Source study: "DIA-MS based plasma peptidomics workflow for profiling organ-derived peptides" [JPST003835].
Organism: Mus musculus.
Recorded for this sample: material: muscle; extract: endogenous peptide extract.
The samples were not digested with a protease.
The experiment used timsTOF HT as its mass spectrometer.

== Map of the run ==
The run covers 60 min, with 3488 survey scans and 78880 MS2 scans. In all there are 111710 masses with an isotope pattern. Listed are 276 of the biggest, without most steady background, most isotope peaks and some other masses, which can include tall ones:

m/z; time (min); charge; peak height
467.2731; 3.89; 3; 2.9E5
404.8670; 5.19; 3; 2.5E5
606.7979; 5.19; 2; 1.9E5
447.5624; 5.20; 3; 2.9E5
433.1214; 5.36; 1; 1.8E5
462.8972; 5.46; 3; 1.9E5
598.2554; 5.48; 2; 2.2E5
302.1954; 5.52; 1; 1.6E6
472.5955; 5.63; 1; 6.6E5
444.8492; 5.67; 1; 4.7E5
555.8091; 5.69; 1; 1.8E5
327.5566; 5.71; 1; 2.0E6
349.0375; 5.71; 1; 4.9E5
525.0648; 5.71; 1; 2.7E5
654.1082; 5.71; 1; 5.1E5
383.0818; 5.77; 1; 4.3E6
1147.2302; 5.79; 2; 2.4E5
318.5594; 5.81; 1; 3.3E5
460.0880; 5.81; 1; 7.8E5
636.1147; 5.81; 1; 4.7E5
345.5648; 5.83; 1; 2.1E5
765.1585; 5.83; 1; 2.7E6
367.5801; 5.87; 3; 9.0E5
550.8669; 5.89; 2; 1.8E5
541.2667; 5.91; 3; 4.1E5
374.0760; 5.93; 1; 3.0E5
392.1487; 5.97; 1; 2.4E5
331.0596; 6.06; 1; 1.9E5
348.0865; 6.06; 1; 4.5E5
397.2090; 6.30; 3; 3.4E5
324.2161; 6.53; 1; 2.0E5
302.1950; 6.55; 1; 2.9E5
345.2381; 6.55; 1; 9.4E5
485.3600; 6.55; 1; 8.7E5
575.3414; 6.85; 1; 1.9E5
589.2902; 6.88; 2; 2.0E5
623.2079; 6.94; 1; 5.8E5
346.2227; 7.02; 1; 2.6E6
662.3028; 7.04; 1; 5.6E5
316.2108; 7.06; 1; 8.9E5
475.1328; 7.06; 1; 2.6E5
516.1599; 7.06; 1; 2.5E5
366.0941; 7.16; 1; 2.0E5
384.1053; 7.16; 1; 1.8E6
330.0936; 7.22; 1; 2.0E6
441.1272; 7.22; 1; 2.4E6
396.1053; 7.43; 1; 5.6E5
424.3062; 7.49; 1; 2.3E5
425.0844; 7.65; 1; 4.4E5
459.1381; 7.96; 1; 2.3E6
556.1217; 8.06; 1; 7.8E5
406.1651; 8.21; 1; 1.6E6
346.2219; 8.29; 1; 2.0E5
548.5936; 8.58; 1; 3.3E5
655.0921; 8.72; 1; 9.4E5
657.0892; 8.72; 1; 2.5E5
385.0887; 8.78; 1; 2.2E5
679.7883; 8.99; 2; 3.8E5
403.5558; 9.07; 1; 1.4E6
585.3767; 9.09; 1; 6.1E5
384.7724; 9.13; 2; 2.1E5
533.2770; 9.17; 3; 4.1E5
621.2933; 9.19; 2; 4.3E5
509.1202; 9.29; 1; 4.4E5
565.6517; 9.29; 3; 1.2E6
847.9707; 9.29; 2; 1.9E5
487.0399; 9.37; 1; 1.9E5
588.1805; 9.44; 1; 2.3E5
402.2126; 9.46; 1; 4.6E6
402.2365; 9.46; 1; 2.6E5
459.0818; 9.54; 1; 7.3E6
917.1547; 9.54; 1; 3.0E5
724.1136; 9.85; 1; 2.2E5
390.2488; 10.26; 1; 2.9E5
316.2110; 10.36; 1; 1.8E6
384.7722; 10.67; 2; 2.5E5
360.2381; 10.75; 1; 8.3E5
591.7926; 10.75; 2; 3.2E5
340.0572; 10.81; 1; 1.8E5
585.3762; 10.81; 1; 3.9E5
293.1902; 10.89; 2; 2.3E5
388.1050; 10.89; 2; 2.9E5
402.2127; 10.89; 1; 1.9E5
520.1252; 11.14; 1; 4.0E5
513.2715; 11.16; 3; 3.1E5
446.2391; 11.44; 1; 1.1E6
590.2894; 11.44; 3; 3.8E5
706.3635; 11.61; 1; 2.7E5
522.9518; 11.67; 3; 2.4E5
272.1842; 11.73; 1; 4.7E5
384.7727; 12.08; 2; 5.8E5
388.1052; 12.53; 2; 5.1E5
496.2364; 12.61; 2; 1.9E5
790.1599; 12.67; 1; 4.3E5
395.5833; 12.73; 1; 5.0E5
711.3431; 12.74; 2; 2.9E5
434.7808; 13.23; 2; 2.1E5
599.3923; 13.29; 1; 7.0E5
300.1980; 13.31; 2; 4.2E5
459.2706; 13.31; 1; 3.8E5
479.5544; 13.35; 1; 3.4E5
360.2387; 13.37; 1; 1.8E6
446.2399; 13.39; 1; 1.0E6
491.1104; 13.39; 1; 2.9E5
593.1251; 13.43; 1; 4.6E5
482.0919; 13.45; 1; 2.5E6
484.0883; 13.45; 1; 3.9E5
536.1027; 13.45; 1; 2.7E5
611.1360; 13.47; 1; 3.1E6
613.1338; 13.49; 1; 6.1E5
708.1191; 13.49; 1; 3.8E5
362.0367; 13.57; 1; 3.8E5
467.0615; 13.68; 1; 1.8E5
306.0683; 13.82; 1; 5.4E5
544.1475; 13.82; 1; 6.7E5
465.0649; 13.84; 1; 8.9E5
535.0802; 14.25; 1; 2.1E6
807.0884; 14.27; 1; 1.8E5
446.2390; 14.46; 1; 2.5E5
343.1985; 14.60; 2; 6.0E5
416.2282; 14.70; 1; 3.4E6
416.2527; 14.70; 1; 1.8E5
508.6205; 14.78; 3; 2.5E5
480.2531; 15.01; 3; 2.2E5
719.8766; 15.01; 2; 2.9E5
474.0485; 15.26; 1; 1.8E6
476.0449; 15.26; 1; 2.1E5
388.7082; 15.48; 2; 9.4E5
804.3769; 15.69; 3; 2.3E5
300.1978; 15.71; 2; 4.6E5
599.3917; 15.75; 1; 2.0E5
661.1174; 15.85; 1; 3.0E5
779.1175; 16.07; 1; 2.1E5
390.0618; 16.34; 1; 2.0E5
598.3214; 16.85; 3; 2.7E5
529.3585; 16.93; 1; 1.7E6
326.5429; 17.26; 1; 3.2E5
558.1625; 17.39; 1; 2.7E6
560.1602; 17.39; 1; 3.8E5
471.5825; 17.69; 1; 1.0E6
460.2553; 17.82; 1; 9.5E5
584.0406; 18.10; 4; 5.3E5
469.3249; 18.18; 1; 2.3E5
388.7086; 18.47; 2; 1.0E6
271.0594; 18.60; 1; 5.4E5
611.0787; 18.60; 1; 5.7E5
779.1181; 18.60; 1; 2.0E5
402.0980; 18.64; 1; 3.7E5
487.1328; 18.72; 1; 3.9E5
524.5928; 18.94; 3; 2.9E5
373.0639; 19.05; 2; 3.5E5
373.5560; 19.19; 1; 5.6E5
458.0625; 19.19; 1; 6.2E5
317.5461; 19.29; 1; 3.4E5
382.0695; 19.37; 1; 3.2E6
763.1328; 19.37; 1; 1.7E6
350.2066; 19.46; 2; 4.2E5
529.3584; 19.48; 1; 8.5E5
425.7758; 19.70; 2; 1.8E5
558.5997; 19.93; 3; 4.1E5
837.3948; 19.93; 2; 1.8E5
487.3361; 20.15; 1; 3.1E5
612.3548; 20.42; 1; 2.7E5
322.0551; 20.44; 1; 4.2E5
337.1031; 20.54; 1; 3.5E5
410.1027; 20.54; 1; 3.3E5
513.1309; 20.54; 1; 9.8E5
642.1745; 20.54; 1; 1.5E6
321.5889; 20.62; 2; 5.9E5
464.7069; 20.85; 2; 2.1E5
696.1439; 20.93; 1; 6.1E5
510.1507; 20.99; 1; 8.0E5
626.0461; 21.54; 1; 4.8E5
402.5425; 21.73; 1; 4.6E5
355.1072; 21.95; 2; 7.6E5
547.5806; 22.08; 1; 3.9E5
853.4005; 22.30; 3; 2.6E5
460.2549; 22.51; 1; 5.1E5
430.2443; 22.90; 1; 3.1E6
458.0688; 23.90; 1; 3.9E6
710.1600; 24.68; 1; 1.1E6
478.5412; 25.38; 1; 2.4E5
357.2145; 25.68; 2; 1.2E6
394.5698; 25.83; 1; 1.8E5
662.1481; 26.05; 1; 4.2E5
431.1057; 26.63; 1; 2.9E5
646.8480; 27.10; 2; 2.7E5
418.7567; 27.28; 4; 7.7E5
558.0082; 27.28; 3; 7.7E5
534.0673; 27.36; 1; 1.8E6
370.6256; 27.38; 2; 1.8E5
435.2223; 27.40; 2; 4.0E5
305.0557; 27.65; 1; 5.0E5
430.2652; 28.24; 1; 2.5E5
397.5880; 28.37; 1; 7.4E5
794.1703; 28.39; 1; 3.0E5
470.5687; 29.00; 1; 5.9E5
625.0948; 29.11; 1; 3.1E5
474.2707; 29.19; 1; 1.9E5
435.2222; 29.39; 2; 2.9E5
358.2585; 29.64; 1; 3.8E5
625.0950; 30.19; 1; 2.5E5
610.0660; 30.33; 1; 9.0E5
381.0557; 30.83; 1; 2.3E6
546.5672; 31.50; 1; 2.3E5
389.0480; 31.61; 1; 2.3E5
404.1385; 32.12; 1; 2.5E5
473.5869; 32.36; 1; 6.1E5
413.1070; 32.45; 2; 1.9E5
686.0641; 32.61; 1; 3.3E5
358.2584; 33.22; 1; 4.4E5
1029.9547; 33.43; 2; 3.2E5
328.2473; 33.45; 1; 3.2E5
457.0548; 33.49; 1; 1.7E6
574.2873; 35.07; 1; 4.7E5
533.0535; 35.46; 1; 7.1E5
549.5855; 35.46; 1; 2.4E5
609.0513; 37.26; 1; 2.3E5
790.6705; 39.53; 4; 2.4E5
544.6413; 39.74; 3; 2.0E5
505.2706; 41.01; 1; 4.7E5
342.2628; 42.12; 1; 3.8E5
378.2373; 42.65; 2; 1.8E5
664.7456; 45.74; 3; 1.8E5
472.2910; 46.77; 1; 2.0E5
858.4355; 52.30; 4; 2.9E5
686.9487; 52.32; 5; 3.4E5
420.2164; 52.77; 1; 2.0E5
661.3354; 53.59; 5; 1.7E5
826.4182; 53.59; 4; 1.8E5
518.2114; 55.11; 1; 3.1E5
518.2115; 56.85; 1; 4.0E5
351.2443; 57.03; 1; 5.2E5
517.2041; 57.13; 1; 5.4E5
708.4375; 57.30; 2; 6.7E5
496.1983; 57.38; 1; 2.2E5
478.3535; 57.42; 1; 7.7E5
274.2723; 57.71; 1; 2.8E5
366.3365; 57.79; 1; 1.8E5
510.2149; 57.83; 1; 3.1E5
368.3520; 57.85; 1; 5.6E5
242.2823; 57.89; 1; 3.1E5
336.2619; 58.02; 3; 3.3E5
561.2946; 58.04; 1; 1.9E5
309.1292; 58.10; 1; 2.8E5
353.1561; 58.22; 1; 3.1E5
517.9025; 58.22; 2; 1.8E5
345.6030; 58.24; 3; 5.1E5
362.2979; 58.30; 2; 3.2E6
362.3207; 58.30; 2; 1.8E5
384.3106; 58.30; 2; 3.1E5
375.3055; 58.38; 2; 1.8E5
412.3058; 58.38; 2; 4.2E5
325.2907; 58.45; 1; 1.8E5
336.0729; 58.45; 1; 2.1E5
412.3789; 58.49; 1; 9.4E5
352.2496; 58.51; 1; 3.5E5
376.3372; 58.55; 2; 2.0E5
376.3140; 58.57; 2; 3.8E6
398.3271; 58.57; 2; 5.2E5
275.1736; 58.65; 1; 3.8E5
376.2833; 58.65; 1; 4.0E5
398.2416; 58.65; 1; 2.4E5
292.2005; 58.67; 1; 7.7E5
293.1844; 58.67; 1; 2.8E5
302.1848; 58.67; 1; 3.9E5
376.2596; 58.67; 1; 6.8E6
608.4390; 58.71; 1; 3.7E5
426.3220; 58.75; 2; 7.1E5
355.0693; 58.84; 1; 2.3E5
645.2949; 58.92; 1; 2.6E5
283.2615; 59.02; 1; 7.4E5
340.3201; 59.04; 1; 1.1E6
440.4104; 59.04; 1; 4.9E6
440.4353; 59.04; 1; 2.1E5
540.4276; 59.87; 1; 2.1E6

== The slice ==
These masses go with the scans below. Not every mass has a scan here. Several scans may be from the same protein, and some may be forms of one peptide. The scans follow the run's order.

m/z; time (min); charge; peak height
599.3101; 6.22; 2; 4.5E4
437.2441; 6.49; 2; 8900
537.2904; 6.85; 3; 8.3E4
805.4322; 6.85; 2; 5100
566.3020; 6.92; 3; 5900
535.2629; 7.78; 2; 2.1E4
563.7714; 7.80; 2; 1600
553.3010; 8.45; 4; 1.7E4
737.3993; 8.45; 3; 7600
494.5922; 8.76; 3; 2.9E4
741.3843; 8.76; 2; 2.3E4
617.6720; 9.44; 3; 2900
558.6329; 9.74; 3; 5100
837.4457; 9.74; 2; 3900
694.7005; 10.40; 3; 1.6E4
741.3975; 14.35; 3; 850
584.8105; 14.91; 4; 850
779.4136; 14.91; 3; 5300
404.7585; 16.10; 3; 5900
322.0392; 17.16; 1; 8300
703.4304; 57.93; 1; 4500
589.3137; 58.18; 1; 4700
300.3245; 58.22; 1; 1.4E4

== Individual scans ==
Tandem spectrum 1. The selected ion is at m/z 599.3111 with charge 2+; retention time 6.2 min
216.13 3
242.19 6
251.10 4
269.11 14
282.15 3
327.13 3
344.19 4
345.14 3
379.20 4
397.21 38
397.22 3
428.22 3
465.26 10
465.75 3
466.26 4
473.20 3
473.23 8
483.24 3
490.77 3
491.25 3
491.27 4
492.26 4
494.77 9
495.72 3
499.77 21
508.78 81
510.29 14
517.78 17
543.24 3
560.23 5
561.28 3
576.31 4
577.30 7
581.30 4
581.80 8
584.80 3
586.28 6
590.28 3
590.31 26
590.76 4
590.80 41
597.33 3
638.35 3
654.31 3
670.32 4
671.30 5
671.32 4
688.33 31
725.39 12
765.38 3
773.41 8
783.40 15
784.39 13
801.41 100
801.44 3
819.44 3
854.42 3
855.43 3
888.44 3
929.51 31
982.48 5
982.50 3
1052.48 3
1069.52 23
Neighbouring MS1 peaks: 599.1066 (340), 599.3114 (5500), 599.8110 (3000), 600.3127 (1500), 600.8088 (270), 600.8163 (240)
Labelled peaks: y2 269.11, y3 397.21, y4 510.29, y5 638.35, y6 725.39, y7 854.42, y8 982.48, y9 1069.52, b2 216.13, b3 344.19, b4 473.23, b6 688.33, b7 801.41, b8 929.51, b8^2+ 465.26, b9^2+ 508.78, y2-H2O 251.10, y3-H2O 379.20, y9-NH3 1052.48, b5-NH3 543.24, b6-H2O 670.32, b6-NH3 671.30, b7-H2O 783.40, b7-NH3 784.39, b9-H2O^2+ 499.77, a7 773.41, precursor-H2O^2+ 590.31, precursor-NH3^2+ 590.80, internal IK 242.19, internal SQE-H2O 327.13, internal SQE 345.14, internal QESQ 473.20
Proposed sequence: KSQESQIKSY, confident
Source protein: Svs2 protein (Semg1, Q3B802)

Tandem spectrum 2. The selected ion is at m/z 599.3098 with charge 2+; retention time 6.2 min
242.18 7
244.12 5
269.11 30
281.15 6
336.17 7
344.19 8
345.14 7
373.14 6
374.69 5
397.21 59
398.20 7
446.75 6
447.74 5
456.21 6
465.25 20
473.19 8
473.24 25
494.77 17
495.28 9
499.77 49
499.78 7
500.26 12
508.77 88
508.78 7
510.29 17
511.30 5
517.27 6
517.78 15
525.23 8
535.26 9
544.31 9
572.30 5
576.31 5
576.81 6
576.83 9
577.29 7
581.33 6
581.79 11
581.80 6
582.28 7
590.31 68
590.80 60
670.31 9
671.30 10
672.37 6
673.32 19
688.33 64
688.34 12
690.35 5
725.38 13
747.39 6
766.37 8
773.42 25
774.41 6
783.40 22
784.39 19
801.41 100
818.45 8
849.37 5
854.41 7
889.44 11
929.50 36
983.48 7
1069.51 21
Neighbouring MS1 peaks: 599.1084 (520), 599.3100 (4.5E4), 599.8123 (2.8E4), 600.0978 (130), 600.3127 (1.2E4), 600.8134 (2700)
The same precursor as scan 1 and at about the same time. Shared peaks include that scan's b8^2+, b9^2+, y2, y3, y4, y6, y7 and y9.
Labelled peaks: y2 269.11, y3 397.21, y4 510.29, y6 725.38, y7 854.41, y9 1069.51, y9^2+ 535.26, b3 344.19, b4 473.24, b6 688.33, b7 801.41, b8 929.50, b8^2+ 465.25, b9^2+ 508.77, b4-NH3 456.21, b6-H2O 670.31, b6-NH3 671.30, b7-H2O 783.40, b7-NH3 784.39, b9-H2O^2+ 499.77, b9-NH3^2+ 500.26, a7 773.42, precursor-H2O^2+ 590.31, precursor-NH3^2+ 590.80, internal SQE 345.14
Proposed sequence: KSQESQIKSY, confident
Source protein: Svs2 protein (Semg1, Q3B802)

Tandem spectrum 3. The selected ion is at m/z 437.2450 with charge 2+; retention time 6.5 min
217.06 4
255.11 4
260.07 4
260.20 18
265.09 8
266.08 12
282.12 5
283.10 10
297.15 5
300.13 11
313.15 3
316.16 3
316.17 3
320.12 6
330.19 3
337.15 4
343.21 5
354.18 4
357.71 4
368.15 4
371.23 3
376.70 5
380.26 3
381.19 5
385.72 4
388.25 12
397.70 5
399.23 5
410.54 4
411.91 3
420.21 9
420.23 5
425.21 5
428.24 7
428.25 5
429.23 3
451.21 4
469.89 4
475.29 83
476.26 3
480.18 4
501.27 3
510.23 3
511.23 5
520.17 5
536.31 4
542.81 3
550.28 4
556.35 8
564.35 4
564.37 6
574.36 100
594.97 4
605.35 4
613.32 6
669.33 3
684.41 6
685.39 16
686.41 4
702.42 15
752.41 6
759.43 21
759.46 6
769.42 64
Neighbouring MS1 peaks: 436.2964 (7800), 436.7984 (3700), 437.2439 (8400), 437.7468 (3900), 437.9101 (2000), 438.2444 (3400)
Labelled peaks: y2 260.20, y3 388.25, y4 475.29, y5 574.36, y6 702.42, y7 759.43, b3 300.13, y3-NH3 371.23, y5-H2O 556.35, y6-H2O 684.41, y6-NH3 685.39, b3-H2O 282.12, b3-NH3 283.10, b4-H2O 381.19, precursor-H2O^2+ 428.24
Proposed sequence: NGQVSQLK, confident
Source protein: Svs2 protein (Semg1, Q3B802)

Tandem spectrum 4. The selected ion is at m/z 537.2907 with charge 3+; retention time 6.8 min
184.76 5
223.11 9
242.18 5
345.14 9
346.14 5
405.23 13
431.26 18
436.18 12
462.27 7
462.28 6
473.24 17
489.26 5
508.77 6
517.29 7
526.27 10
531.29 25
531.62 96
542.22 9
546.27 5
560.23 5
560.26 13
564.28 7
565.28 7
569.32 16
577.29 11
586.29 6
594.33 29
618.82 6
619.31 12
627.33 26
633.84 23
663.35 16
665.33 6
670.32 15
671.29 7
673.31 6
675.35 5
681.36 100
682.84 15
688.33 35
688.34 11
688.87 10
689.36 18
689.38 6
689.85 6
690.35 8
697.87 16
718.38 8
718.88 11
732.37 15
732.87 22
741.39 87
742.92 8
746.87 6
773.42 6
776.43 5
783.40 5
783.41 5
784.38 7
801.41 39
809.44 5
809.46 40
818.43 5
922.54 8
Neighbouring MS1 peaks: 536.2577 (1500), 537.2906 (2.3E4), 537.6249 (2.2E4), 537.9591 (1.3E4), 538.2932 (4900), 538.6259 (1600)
Compared with scan 1, the neutral mass is about 412.24 Da heavier. Shared peaks include scan 1's b4, b6, b7 and b9^2+. Shifted by that mass: that scan's y2 to 681.36 (y6 here), y3 to 809.46 (y7 here), y4 to 922.54 (y8 here).
Labelled peaks: y4 431.26, y5 594.33, y6 681.36, y7 809.46, y7^2+ 405.23, y8 922.54, y10^2+ 569.32, y11^2+ 633.84, y12^2+ 697.87, y13^2+ 741.39, b4 473.24, b5 560.26, b6 688.33, b7 801.41, b9^2+ 508.77, b11^2+ 618.82, b12^2+ 682.84, b13^2+ 732.37, y5-NH3 577.29, y6-H2O 663.35, y9-NH3^2+ 517.29, y12-H2O^2+ 688.87, y12-NH3^2+ 689.36, y13-NH3^2+ 732.87, b6-H2O 670.32, b6-NH3 671.29, b7-H2O 783.40, b7-NH3 784.38, precursor-H2O^3+ 531.29, precursor-NH3^3+ 531.62, internal IK 242.18, internal SQE 345.14, internal SYGQ 436.18
Proposed sequence: KSQESQIKSYGQVK, confident
Source protein: Svs2 protein (Semg1, Q3B802)

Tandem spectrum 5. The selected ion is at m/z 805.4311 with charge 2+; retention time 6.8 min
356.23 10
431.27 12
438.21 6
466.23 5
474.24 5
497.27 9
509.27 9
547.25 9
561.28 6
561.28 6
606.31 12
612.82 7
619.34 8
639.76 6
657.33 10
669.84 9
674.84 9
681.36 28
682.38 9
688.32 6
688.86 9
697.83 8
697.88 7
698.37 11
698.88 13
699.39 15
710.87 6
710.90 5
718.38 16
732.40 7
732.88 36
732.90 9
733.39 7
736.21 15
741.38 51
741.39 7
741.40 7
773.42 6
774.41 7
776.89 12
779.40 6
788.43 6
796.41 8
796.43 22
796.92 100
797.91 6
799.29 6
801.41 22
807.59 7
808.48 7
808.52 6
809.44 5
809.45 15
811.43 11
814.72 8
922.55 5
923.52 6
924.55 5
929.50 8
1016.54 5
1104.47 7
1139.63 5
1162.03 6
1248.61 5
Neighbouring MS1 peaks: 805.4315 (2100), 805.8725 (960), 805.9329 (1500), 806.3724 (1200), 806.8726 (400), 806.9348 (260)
Same neutral mass as scan 4, in a different charge state and at about the same time. The peaks in common include scan 4's b6, b7, y4, y6, y7, y8, y12^2+ and y13^2+.
Labelled peaks: y4 431.27, y6 681.36, y7 809.45, y8 922.55, y12^2+ 697.88, y13^2+ 741.39, b6 688.32, b7 801.41, b8 929.50, b9 1016.54, y12-H2O^2+ 688.86, y13-NH3^2+ 732.88, precursor-H2O^2+ 796.43, precursor-NH3^2+ 796.92, y12^2+ 13C 698.37, y12^2+ 13C2 698.88, y12^2+ 13C3 699.39
Proposed sequence: KSQESQIKSYGQVK, confident
Source protein: Svs2 protein (Semg1, Q3B802)

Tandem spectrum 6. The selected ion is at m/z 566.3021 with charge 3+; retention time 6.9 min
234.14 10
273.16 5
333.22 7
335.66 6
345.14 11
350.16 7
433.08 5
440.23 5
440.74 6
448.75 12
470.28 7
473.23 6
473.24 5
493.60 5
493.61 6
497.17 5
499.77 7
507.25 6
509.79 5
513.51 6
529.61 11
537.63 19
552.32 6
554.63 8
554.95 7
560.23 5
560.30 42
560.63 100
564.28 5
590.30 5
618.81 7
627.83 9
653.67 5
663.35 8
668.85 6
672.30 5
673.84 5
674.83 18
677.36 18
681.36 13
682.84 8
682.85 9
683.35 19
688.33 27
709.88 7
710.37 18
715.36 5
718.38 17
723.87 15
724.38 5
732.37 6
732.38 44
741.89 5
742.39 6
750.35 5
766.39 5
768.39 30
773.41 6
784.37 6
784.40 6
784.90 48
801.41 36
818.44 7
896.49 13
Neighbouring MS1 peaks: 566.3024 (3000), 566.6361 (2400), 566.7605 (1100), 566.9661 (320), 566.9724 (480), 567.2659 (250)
Against scan 4, this peptide measures about 87.03 Da heavier. Recurring here: that scan's b4, b6, b7, b11^2+, b12^2+ and b13^2+. Shifted by that mass, divided by the ion's charge: scan 4's y5 to 681.36 (y6 here), y6 to 768.39 (y7 here), y7 to 896.49 (y8 here), y7^2+ to 448.75 (y8^2+ here), y11^2+ to 677.36 (y12^2+ here).
Labelled peaks: y2 234.14, y3 333.22, y6 681.36, y7 768.39, y8 896.49, y8^2+ 448.75, y12^2+ 677.36, y14^2+ 784.90, b4 473.23, b6 688.33, b7 801.41, b10^2+ 590.30, b11^2+ 618.81, b12^2+ 682.84, b13^2+ 732.38, y6-H2O 663.35, y8-NH3^2+ 440.23, y12-NH3^2+ 668.85, b6-H2O^2+ 335.66, b7-NH3 784.37, b9-H2O^2+ 499.77, b12-H2O^2+ 673.84, b13-NH3^2+ 723.87, a7 773.41, precursor-H2O^3+ 560.30, precursor-NH3^3+ 560.63, internal SQE 345.14
Proposed sequence: KSQESQIKSYGQVKS, confident
Source protein: Svs2 protein (Semg1, Q3B802)

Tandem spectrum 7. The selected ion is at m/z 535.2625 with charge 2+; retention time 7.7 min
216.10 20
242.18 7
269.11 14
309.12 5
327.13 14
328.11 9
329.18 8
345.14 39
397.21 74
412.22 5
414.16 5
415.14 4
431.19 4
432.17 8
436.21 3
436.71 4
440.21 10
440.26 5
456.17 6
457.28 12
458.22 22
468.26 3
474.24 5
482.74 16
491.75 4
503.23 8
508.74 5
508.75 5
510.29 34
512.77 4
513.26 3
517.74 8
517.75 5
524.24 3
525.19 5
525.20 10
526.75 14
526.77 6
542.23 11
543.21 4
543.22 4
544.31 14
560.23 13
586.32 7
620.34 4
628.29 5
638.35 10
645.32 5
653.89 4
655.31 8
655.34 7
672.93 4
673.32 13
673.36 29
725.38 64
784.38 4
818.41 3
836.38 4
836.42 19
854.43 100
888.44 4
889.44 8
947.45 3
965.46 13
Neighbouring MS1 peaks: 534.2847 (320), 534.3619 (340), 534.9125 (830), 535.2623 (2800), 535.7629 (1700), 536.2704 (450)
Compared with scan 2, this peptide measures about 128.09 Da lighter. Shared peaks include that scan's y2, y3, y4, y6 and y7. Moved by the same mass: scan 2's b3 to 216.10 (b2 here), b4 to 345.14 (b3 here), b6 to 560.23 (b5 here), b7 to 673.32 (b6 here).
Labelled peaks: y2 269.11, y3 397.21, y4 510.29, y5 638.35, y6 725.38, y7 854.43, y8^2+ 491.75, b2 216.10, b3 345.14, b4 432.17, b5 560.23, b6 673.32, b8 888.44, y5-H2O 620.34, y7-H2O 836.42, y8-NH3 965.46, y8-H2O^2+ 482.74, b3-H2O 327.13, b3-NH3 328.11, b4-H2O 414.16, b4-NH3 415.14, b5-H2O 542.23, b5-NH3 543.21, b7-NH3 784.38, b8-NH3^2+ 436.21, a6 645.32, precursor-NH3^2+ 526.75, internal SQI 329.18, internal SQIK 457.28, internal ESQI 458.22, b8-NH3^2+ 13C 436.71
Proposed sequence: SQESQIKSY, confident
Source protein: Svs2 protein (Semg1, Q3B802)

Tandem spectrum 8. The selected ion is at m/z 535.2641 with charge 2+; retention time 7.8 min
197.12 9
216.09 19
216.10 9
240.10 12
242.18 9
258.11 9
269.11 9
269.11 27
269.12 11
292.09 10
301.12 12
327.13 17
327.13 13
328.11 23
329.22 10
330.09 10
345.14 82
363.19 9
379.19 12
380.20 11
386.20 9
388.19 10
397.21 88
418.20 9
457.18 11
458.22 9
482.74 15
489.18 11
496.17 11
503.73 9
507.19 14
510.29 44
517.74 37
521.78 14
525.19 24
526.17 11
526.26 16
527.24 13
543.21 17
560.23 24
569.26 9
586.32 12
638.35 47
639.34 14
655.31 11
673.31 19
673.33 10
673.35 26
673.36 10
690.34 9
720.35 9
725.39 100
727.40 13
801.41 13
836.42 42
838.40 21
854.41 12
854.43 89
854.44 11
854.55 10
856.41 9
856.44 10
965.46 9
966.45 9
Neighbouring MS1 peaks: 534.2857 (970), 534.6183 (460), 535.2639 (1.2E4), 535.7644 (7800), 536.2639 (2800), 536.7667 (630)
Same precursor as scan 7 and at about the same time. Shared peaks include that scan's b5, b6, y2, y3, y4, y5, y6 and y7.
Labelled peaks: y2 269.11, y3 397.21, y4 510.29, y5 638.35, y6 725.39, y6^2+ 363.19, y7 854.43, b2 216.10, b3 345.14, b5 560.23, b6 673.31, b7 801.41, y7-H2O 836.42, y8-NH3 965.46, y8-H2O^2+ 482.74, b3-H2O 327.13, b3-NH3 328.11, b5-NH3 543.21, precursor-H2O^2+ 526.26, internal QE 258.11
Proposed sequence: SQESQIKSY, confident
Source protein: Svs2 protein (Semg1, Q3B802)

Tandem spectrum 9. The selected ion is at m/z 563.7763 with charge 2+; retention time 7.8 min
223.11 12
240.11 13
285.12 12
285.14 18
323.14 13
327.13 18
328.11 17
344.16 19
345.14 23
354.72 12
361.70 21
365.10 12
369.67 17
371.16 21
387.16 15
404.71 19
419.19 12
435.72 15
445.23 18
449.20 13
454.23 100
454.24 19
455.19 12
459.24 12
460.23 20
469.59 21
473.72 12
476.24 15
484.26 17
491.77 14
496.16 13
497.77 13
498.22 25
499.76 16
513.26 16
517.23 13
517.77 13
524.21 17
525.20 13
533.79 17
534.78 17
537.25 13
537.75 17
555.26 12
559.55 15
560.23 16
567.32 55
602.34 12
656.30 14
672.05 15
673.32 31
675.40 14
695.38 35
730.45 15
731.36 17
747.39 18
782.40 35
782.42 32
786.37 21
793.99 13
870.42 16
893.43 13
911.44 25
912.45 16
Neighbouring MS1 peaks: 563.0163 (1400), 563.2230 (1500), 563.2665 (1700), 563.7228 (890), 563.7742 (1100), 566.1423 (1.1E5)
Against scan 8, this peptide measures about 57.02 Da heavier. The peaks in common include scan 8's b3, b5 and b6. Shifted by that mass: scan 8's y3 to 454.23 (y4 here), y4 to 567.32 (y5 here), y5 to 695.38 (y6 here), y6 to 782.40 (y7 here), y7 to 911.44 (y8 here).
Labelled peaks: y4 454.23, y5 567.32, y6 695.38, y7 782.40, y8 911.44, b3 345.14, b5 560.23, b6 673.32, y8-H2O 893.43, b3-H2O 327.13, b3-NH3 328.11, b8-H2O 870.42, b8-H2O^2+ 435.72, precursor-NH3^2+ 555.26
Proposed sequence: SQESQIKSYG, probable
Source protein: Svs2 protein (Semg1, Q3B802)

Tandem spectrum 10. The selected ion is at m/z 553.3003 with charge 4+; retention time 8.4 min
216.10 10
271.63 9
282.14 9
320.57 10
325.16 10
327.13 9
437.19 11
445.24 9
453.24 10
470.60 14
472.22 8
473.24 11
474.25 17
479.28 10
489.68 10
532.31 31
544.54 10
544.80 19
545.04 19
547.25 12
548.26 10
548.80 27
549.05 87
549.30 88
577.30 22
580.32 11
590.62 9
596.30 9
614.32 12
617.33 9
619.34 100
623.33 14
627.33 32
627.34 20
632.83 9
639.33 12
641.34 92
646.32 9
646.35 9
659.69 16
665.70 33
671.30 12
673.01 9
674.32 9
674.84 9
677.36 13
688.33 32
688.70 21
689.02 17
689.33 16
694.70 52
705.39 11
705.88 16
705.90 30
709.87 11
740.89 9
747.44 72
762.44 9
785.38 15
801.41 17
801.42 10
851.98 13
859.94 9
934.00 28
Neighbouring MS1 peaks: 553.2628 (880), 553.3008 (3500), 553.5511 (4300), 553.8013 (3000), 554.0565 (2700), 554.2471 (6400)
Compared with scan 6, this peptide measures about 513.29 Da heavier. The peaks in common include scan 6's b6 and b7. Shifted by that mass, divided by the ion's charge: scan 6's y2 to 747.44 (y7 here), y8^2+ to 705.39 (y13^2+ here), y12^2+ to 934.00 (y17^2+ here).
Labelled peaks: y5 532.31, y6 619.34, y7 747.44, y12^2+ 641.34, y13^2+ 705.39, y13^3+ 470.60, y17^2+ 934.00, y18^3+ 665.70, y19^3+ 694.70, b4 473.24, b6 688.33, b7 801.41, b19^3+ 688.70, y9-NH3^2+ 479.28, y12-NH3^2+ 632.83, b5-H2O^2+ 271.63, b6-NH3 671.30, b12-NH3^2+ 674.32, precursor-H2O^4+ 548.80, precursor-NH3^4+ 549.05, internal SQ 216.10, precursor-NH3^4+ 13C 549.30
Proposed sequence: KSQESQIKSYGQVKSSGQLK, confident
Source protein: Svs2 protein (Semg1, Q3B802)

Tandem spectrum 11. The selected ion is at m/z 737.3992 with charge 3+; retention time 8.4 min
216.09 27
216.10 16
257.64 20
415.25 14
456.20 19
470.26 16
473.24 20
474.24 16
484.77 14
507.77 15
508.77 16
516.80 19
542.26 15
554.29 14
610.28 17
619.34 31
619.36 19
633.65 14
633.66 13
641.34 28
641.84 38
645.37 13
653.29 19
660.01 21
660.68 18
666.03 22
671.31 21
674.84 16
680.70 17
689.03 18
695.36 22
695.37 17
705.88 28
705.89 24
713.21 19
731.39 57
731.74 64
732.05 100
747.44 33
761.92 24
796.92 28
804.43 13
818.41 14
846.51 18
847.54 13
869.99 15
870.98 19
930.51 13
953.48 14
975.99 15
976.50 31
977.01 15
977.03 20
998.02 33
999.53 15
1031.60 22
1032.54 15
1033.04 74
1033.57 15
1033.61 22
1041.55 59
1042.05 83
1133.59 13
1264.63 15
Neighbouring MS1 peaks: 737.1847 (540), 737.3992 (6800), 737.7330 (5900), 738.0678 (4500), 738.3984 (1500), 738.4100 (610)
Same neutral mass as scan 10, at another charge and at about the same time. Shared peaks include scan 10's b4, y6, y7 and y12^2+.
Labelled peaks: y6 619.34, y7 747.44, y8 846.51, y10 1031.60, y12^2+ 641.34, y14^2+ 761.92, y18^2+ 998.02, y19^2+ 1041.55, b4 473.24, b9^2+ 508.77, b18^2+ 975.99, b19^2+ 1032.54, y19-NH3^2+ 1033.04, b4-NH3 456.20, b5-H2O 542.26, b6-NH3 671.31, b9-NH3 999.53, precursor-H2O^3+ 731.39, precursor-NH3^3+ 731.74, y12^2+ 13C 641.84, b18^2+ 13C 976.50, y19^2+ 13C 1042.05
Proposed sequence: KSQESQIKSYGQVKSSGQLK, confident
Source protein: Svs2 protein (Semg1, Q3B802)

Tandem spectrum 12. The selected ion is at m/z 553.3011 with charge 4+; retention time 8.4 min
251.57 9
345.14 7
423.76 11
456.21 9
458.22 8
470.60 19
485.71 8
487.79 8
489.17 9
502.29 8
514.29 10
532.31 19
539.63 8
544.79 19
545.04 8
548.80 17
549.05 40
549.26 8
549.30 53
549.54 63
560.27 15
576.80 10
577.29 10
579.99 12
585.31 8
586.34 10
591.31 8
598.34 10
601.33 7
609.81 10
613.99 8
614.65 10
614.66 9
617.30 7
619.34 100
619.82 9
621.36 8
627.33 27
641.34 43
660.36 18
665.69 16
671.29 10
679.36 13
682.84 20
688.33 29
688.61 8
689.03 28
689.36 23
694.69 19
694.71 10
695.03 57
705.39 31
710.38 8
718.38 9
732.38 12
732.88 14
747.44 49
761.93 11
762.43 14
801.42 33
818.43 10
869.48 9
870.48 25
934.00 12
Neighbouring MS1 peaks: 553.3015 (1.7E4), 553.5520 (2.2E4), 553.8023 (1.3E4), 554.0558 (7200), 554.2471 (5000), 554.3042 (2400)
The same neutral mass as scan 11, in a different charge state and at about the same time. Recurring here: that scan's y6, y7, y12^2+ and y14^2+.
Labelled peaks: y5 532.31, y6 619.34, y7 747.44, y8^2+ 423.76, y9^2+ 487.79, y12^2+ 641.34, y13^2+ 705.39, y13^3+ 470.60, y14^2+ 761.93, y16^2+ 869.48, y16^3+ 579.99, y17^2+ 934.00, y18^3+ 665.69, y19^3+ 694.69, b5 560.27, b6 688.33, b7 801.42, b12^2+ 682.84, b13^2+ 732.38, y5-H2O 514.29, y6-H2O 601.33, b4-NH3 456.21, b6-NH3 671.29, b11-H2O^2+ 609.81, precursor-H2O^4+ 548.80, precursor-NH3^4+ 549.05, internal SQE 345.14, internal ESQI 458.22, precursor-NH3^4+ 13C 549.30, precursor-NH3^4+ 13C2 549.54, b13^2+ 13C 732.88, y14^2+ 13C 762.43
Proposed sequence: KSQESQIKSYGQVKSSGQLK, confident
Source protein: Svs2 protein (Semg1, Q3B802)

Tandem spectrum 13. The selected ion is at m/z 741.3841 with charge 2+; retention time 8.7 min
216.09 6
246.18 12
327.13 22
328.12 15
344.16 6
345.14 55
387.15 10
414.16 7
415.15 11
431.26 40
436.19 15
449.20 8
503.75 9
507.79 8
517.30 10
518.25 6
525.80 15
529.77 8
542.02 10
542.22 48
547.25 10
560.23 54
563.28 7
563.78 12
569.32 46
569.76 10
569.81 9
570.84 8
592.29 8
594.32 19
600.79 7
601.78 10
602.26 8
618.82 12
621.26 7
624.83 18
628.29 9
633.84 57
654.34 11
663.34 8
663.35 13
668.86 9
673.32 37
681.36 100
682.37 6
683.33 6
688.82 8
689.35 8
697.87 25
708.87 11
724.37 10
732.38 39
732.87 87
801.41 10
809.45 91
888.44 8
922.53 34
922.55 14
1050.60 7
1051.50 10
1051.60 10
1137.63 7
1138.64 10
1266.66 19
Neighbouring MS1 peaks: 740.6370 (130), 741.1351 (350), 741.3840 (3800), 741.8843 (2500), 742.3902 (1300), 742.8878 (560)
Against scan 5, this peptide measures about 128.09 Da lighter. The peaks in common include that scan's y4, y6, y7, y8 and y12^2+. Moved by the same mass: that scan's b6 to 560.23 (b5 here), b7 to 673.32 (b6 here), b8 to 801.41 (b7 here), b9 to 888.44 (b8 here).
Labelled peaks: y2 246.18, y4 431.26, y5 594.32, y6 681.36, y7 809.45, y8 922.53, y9 1050.60, y9^2+ 525.80, y10 1137.63, y10^2+ 569.32, y11 1266.66, y11^2+ 633.84, y12^2+ 697.87, b3 345.14, b5 560.23, b6 673.32, b7 801.41, b8 888.44, b9 1051.50, y6-H2O 663.35, y11-H2O^2+ 624.83, y12-NH3^2+ 689.35, b3-H2O 327.13, b3-NH3 328.12, b4-H2O 414.16, b4-NH3 415.15, b5-H2O 542.22, precursor-H2O^2+ 732.38, precursor-NH3^2+ 732.87, y10 13C 1138.64
Proposed sequence: SQESQIKSYGQVK, confident
Source protein: Svs2 protein (Semg1, Q3B802)

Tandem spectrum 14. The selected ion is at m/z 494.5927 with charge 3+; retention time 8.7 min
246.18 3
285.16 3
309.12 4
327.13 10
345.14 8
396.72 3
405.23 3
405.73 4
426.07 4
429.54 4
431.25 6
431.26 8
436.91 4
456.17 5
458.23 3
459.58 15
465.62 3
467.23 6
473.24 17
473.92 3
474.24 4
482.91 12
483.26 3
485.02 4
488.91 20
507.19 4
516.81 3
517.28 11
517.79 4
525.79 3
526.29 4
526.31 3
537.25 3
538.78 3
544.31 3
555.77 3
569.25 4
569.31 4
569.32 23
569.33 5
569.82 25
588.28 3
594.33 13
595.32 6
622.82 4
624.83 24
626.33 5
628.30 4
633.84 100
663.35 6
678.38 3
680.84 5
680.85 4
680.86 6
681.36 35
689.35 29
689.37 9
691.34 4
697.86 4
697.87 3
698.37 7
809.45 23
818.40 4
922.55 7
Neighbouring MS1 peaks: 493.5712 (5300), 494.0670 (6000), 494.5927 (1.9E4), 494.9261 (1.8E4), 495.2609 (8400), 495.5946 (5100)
Same neutral mass as scan 13, at another charge and at about the same time. The peaks in common include that scan's y5, y6, y7, y8, y9^2+, y10^2+, y11^2+ and y12^2+.
Labelled peaks: y2 246.18, y4 431.26, y5 594.33, y6 681.36, y7 809.45, y7^2+ 405.23, y8 922.55, y9^2+ 525.79, y10^2+ 569.32, y11^2+ 633.84, y12^2+ 697.86, b3 345.14, y6-H2O 663.35, y7-NH3^2+ 396.72, y9-NH3^2+ 517.28, y11-H2O^2+ 624.83, y12-NH3^2+ 689.35, b3-H2O 327.13, precursor-NH3^3+ 488.91, internal GQV 285.16, y10^2+ 13C 569.82, y12^2+ 13C 698.37
Proposed sequence: SQESQIKSYGQVK, confident
Source protein: Svs2 protein (Semg1, Q3B802)

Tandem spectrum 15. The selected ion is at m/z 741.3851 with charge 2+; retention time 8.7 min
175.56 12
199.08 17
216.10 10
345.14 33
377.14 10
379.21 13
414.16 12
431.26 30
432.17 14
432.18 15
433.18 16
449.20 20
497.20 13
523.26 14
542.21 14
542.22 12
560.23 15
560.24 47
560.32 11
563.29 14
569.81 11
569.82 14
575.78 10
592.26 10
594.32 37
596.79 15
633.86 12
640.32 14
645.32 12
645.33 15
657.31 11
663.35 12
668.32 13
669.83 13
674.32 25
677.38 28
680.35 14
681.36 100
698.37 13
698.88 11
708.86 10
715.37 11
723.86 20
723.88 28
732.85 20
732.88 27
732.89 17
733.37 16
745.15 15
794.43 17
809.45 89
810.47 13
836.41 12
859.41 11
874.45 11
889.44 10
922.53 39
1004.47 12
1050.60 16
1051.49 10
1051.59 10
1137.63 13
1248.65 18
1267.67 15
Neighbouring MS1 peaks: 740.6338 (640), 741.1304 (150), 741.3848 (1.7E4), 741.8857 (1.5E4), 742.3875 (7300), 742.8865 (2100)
Same neutral mass as scan 14, at another charge and at about the same time. Recurring here: scan 14's b3, y4, y5, y6, y7 and y8.
Labelled peaks: y4 431.26, y5 594.32, y6 681.36, y7 809.45, y8 922.53, y9 1050.60, y10 1137.63, b2 216.10, b3 345.14, b4 432.17, b5 560.23, b9 1051.49, b12^2+ 668.32, y6-H2O 663.35, y10-H2O^2+ 560.32, y11-H2O 1248.65, b4-H2O 414.16, b5-H2O 542.22, precursor-NH3^2+ 732.88
Proposed sequence: SQESQIKSYGQVK, confident
Source protein: Svs2 protein (Semg1, Q3B802)

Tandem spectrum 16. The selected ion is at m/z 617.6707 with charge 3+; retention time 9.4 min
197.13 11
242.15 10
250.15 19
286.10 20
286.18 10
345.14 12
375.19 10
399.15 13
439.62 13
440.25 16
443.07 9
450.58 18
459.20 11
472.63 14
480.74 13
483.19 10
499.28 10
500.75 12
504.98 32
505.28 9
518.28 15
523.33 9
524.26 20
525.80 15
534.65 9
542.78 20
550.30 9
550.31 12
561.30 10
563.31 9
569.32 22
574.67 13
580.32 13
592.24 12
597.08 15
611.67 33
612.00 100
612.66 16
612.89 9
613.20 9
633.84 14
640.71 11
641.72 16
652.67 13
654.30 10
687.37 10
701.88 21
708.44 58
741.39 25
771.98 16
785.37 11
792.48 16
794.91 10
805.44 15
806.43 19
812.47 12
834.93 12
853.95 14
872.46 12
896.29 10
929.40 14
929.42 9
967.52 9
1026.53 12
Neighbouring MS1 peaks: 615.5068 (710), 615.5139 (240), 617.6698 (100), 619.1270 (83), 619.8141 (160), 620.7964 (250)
Compared with scan 4, the neutral mass is about 241.14 Da heavier. Shared peaks include that scan's y10^2+, y11^2+ and y13^2+. Moved by the same mass, divided by the ion's charge: scan 4's y7^2+ to 525.80 (y9^2+ here).
Labelled peaks: y9^2+ 525.80, y10^2+ 569.32, y11^2+ 633.84, y13^2+ 741.39, y14^2+ 805.44, b2 242.15, b4-NH3 440.25, b12-H2O^2+ 701.88, b14-NH3^2+ 794.91, precursor-H2O^3+ 611.67, precursor-NH3^3+ 612.00
Proposed sequence: QLKSQESQIKSYGQVK, probable
Source protein: Svs2 protein (Semg1, Q3B802)

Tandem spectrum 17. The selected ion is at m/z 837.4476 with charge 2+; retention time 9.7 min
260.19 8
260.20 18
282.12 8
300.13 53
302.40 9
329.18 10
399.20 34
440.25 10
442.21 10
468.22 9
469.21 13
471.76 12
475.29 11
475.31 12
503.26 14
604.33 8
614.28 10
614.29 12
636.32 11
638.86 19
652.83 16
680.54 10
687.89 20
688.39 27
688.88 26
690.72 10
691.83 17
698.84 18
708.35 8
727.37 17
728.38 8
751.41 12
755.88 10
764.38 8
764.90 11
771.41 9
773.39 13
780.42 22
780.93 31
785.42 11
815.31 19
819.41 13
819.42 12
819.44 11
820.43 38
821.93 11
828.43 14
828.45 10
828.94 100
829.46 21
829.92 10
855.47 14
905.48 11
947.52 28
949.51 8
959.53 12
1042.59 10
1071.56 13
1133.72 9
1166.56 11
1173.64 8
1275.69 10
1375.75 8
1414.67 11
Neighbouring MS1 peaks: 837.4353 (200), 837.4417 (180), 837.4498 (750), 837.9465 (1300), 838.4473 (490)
Compared with scan 3, the neutral mass is about 800.41 Da heavier. The peaks in common include scan 3's b3, y2 and y4.
Labelled peaks: y2 260.20, y4 475.29, y5 604.33, y7 819.42, y8 947.52, y11 1275.69, y12^2+ 687.89, y14^2+ 780.42, b3 300.13, b4 399.20, b6 614.29, b7 727.37, b8 855.47, b9^2+ 471.76, b13 1414.67, y9-H2O 1042.59, y14-H2O^2+ 771.41, b3-H2O 282.12, b5-H2O 468.22, b5-NH3 469.21, b13-H2O^2+ 698.84, b14-NH3^2+ 755.88, precursor-H2O^2+ 828.45, precursor-NH3^2+ 828.94, y12^2+ 13C 688.39, y14^2+ 13C 780.93
Proposed sequence: NGQVSQLKSQESQIK, confident
Source protein: Svs2 protein (Semg1, Q3B802)

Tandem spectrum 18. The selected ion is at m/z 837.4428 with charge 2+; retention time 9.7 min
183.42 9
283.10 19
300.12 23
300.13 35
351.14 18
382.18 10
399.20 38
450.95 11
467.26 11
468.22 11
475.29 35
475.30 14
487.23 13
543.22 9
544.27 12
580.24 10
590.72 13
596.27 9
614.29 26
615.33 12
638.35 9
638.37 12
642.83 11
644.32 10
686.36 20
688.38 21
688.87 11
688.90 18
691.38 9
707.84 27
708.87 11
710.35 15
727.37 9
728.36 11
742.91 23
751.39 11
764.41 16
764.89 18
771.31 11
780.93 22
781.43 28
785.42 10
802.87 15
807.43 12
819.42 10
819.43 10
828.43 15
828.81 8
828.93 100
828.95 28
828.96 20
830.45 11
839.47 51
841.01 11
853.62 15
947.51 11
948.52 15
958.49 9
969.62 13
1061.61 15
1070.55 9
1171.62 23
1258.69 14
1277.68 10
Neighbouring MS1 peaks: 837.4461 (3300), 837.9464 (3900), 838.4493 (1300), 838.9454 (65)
The same precursor as scan 17 and at about the same time. The peaks in common include scan 17's b3, b4, b6, b7, y4, y7 and y8.
Labelled peaks: y4 475.29, y7 819.42, y8 947.51, y11^2+ 638.35, b3 300.13, b4 399.20, b6 614.29, b7 727.37, b10 1070.55, b13^2+ 707.84, y10-NH3 1171.62, y13-H2O^2+ 742.91, b3-NH3 283.10, b4-NH3 382.18, b5-H2O 468.22, b6-H2O 596.27, b7-NH3 710.35, precursor-H2O^2+ 828.43, precursor-NH3^2+ 828.93
Proposed sequence: NGQVSQLKSQESQIK, confident
Source protein: Svs2 protein (Semg1, Q3B802)

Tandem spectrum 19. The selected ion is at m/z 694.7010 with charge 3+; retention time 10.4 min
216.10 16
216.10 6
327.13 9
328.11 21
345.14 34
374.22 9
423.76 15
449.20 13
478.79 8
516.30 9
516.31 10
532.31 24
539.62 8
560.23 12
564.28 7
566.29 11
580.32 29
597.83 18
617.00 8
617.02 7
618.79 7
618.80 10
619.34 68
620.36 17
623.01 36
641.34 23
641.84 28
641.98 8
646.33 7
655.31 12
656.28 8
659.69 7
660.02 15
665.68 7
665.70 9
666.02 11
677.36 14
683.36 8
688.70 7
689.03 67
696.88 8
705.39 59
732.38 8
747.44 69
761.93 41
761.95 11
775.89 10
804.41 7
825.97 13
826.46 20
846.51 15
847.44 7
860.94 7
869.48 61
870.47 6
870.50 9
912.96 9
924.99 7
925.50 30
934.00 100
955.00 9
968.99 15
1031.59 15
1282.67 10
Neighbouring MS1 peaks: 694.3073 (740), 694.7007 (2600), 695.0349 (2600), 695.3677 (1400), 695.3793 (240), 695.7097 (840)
Relative to scan 10, this peptide measures about 128.09 Da lighter. Recurring here: that scan's y5, y6, y7, y12^2+, y13^2+, y17^2+ and y18^3+. Moved by the same mass: that scan's b6 to 560.23 (b5 here).
Labelled peaks: y5 532.31, y6 619.34, y7 747.44, y7^2+ 374.22, y8 846.51, y8^2+ 423.76, y10 1031.59, y10^2+ 516.30, y11^2+ 597.83, y12^2+ 641.34, y13^2+ 705.39, y14^2+ 761.93, y15^2+ 825.97, y16^2+ 869.48, y17^2+ 934.00, y17^3+ 623.01, y18^3+ 665.68, b2 216.10, b3 345.14, b5 560.23, b11^2+ 618.80, b13^2+ 732.38, b14^2+ 775.89, y9-H2O^2+ 478.79, y13-NH3^2+ 696.88, y17-H2O^2+ 924.99, y17-NH3^2+ 925.50, b3-H2O 327.13, b3-NH3 328.11, b6-H2O 655.31, b6-NH3 656.28, precursor-H2O^3+ 688.70, precursor-NH3^3+ 689.03, y12^2+ 13C 641.84, y18^3+ 13C 666.02, y15^2+ 13C 826.46
Proposed sequence: SQESQIKSYGQVKSSGQLK, confident
Source protein: Svs2 protein (Semg1, Q3B802)

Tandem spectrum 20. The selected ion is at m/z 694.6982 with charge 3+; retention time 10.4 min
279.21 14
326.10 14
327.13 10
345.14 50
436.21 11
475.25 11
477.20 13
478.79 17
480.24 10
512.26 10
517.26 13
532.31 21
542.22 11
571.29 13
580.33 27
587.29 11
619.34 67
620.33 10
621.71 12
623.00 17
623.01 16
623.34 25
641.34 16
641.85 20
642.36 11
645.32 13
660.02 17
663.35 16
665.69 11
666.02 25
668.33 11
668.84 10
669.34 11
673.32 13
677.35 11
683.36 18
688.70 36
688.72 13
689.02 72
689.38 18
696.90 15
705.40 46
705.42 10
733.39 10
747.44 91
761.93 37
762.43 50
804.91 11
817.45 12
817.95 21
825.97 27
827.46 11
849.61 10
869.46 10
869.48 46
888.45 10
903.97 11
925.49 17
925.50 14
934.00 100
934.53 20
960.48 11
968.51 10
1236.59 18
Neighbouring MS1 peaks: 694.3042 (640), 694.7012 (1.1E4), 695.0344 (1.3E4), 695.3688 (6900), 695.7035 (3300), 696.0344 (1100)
Same precursor as scan 19 and at about the same time. Shared peaks include scan 19's y12^2+, y13^2+, y14^2+, y15^2+, y16^2+, y17^2+, y17^3+ and y18^3+.
Labelled peaks: y5 532.31, y6 619.34, y7 747.44, y12^2+ 641.34, y13^2+ 705.40, y14^2+ 761.93, y15^2+ 825.97, y16^2+ 869.48, y17^2+ 934.00, y17^3+ 623.00, y18^3+ 665.69, b3 345.14, b6 673.32, b8 888.45, b11 1236.59, b12^2+ 668.33, b18^2+ 968.51, y9-H2O^2+ 478.79, y15-NH3^2+ 817.45, y17-NH3^2+ 925.49, b3-H2O 327.13, b5-H2O 542.22, b8-NH3^2+ 436.21, b9-H2O^2+ 517.26, a6 645.32, precursor-H2O^3+ 688.70, precursor-NH3^3+ 689.02, y17^3+ 13C 623.34, y18^3+ 13C 666.02, y14^2+ 13C 762.43, y15-NH3^2+ 13C 817.95
Proposed sequence: SQESQIKSYGQVKSSGQLK, confident
Source protein: Svs2 protein (Semg1, Q3B802)

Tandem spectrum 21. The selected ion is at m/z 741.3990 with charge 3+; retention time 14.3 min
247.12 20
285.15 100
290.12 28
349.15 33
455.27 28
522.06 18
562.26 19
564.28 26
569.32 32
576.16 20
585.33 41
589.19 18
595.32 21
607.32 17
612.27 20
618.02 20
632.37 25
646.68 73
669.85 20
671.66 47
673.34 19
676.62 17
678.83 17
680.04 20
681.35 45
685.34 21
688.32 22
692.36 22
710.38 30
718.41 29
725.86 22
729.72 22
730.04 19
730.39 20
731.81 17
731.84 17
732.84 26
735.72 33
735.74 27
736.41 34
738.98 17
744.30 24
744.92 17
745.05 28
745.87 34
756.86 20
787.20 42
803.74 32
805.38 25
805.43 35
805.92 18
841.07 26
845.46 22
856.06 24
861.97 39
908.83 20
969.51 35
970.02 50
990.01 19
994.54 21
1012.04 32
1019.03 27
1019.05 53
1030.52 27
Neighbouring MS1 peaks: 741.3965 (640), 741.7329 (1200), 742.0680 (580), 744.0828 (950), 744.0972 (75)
Labelled peaks: y6 681.35, y10^2+ 569.32, y14^2+ 805.43, y15^2+ 861.97, y17^2+ 969.51, y17^3+ 646.68, y18^2+ 1019.05, b3 285.15, b6-H2O 595.32, b15-H2O^2+ 805.92, precursor-NH3^3+ 735.72
Proposed sequence: GQVSQLKSQESQIKSYGQVK, probable
Source protein: Svs2 protein (Semg1, Q3B802)

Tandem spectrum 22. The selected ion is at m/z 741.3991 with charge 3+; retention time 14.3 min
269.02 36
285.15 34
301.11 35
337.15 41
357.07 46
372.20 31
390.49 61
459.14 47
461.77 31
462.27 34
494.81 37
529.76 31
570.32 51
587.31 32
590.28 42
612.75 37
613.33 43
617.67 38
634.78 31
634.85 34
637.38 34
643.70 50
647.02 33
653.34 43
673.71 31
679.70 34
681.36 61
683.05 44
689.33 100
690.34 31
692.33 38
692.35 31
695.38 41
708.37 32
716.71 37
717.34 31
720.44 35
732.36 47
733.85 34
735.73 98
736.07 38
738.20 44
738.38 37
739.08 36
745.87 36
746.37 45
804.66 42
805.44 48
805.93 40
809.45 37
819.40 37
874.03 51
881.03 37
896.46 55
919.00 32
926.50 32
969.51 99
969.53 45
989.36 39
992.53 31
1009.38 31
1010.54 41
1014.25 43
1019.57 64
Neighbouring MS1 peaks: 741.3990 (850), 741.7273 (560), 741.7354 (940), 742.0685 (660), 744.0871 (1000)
Same precursor as scan 21 and at about the same time. Shared peaks include scan 21's b3, y6, y14^2+ and y17^2+.
Labelled peaks: y6 681.36, y7 809.45, y8^2+ 461.77, y14^2+ 805.44, y17^2+ 969.51, y18^3+ 679.70, b3 285.15, b6 613.33, b16^2+ 896.46, y18-NH3^2+ 1010.54, b15-H2O^2+ 805.93, precursor-NH3^3+ 735.73, y8^2+ 13C 462.27
Proposed sequence: GQVSQLKSQESQIKSYGQVK, probable
Source protein: Svs2 protein (Semg1, Q3B802)

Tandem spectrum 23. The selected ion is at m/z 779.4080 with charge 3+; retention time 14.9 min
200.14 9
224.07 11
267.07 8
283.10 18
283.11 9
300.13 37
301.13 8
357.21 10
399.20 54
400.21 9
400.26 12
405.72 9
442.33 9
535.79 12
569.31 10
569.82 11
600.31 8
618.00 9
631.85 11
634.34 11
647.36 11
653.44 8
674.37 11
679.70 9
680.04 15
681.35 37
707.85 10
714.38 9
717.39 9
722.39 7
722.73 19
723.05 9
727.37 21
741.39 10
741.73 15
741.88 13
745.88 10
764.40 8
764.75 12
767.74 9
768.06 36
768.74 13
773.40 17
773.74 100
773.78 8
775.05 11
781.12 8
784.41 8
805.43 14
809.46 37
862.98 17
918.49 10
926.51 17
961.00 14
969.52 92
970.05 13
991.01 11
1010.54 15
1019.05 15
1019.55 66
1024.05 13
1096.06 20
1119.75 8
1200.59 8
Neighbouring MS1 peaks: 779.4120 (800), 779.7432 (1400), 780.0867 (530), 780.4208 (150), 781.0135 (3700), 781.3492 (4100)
Compared with scan 22, the neutral mass is about 114.03 Da heavier. Shared peaks include that scan's y6, y7, y14^2+ and y17^2+. Shifted by that mass: that scan's b6 to 727.37 (b7 here).
Labelled peaks: y6 681.35, y7 809.46, y10^2+ 569.31, y13^2+ 741.39, y14^2+ 805.43, y17^2+ 969.52, y18^2+ 1019.05, y19^3+ 722.39, b3 300.13, b4 399.20, b7 727.37, b10^2+ 535.79, b11^2+ 600.31, b13^2+ 707.85, b14^2+ 764.40, y3-NH3 357.21, y17-NH3^2+ 961.00, y18-NH3^2+ 1010.54, b3-NH3 283.10, precursor-H2O^3+ 773.40, precursor-NH3^3+ 773.74, y13^2+ 13C 741.88
Proposed sequence: NGQVSQLKSQESQIKSYGQVK, probable
Source protein: Svs2 protein (Semg1, Q3B802)

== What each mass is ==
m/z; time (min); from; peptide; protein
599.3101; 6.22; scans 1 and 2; KSQESQIKSY; Semg1
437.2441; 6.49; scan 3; NGQVSQLK; Semg1
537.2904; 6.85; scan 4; KSQESQIKSYGQVK; Semg1
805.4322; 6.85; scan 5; KSQESQIKSYGQVK; Semg1
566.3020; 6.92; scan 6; KSQESQIKSYGQVKS; Semg1
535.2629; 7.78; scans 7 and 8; SQESQIKSY; Semg1
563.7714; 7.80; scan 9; SQESQIKSYG; Semg1
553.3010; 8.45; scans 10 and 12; KSQESQIKSYGQVKSSGQLK; Semg1
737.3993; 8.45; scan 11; KSQESQIKSYGQVKSSGQLK; Semg1
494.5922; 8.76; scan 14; SQESQIKSYGQVK; Semg1
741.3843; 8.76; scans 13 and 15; SQESQIKSYGQVK; Semg1
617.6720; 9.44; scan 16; QLKSQESQIKSYGQVK; Semg1
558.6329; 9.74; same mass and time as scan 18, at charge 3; NGQVSQLKSQESQIK; Semg1
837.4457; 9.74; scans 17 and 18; NGQVSQLKSQESQIK; Semg1
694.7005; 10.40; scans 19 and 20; SQESQIKSYGQVKSSGQLK; Semg1
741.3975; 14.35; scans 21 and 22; GQVSQLKSQESQIKSYGQVK; Semg1
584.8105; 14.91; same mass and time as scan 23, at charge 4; NGQVSQLKSQESQIKSYGQVK; Semg1
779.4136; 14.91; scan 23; NGQVSQLKSQESQIKSYGQVK; Semg1
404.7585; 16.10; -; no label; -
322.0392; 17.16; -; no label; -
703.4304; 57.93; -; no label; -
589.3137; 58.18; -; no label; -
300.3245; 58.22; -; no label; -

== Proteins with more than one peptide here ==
- Scans 1, 2, 3, 4, 5, 6, 7, 8, 9, 10, 11, 12, 13, 14, 15, 16, 17, 18, 19, 20, 21, 22 and 23: 13 peptides of Svs2 protein (Semg1, Q3B802). These scans cover residues 99-125 of its 409 residues.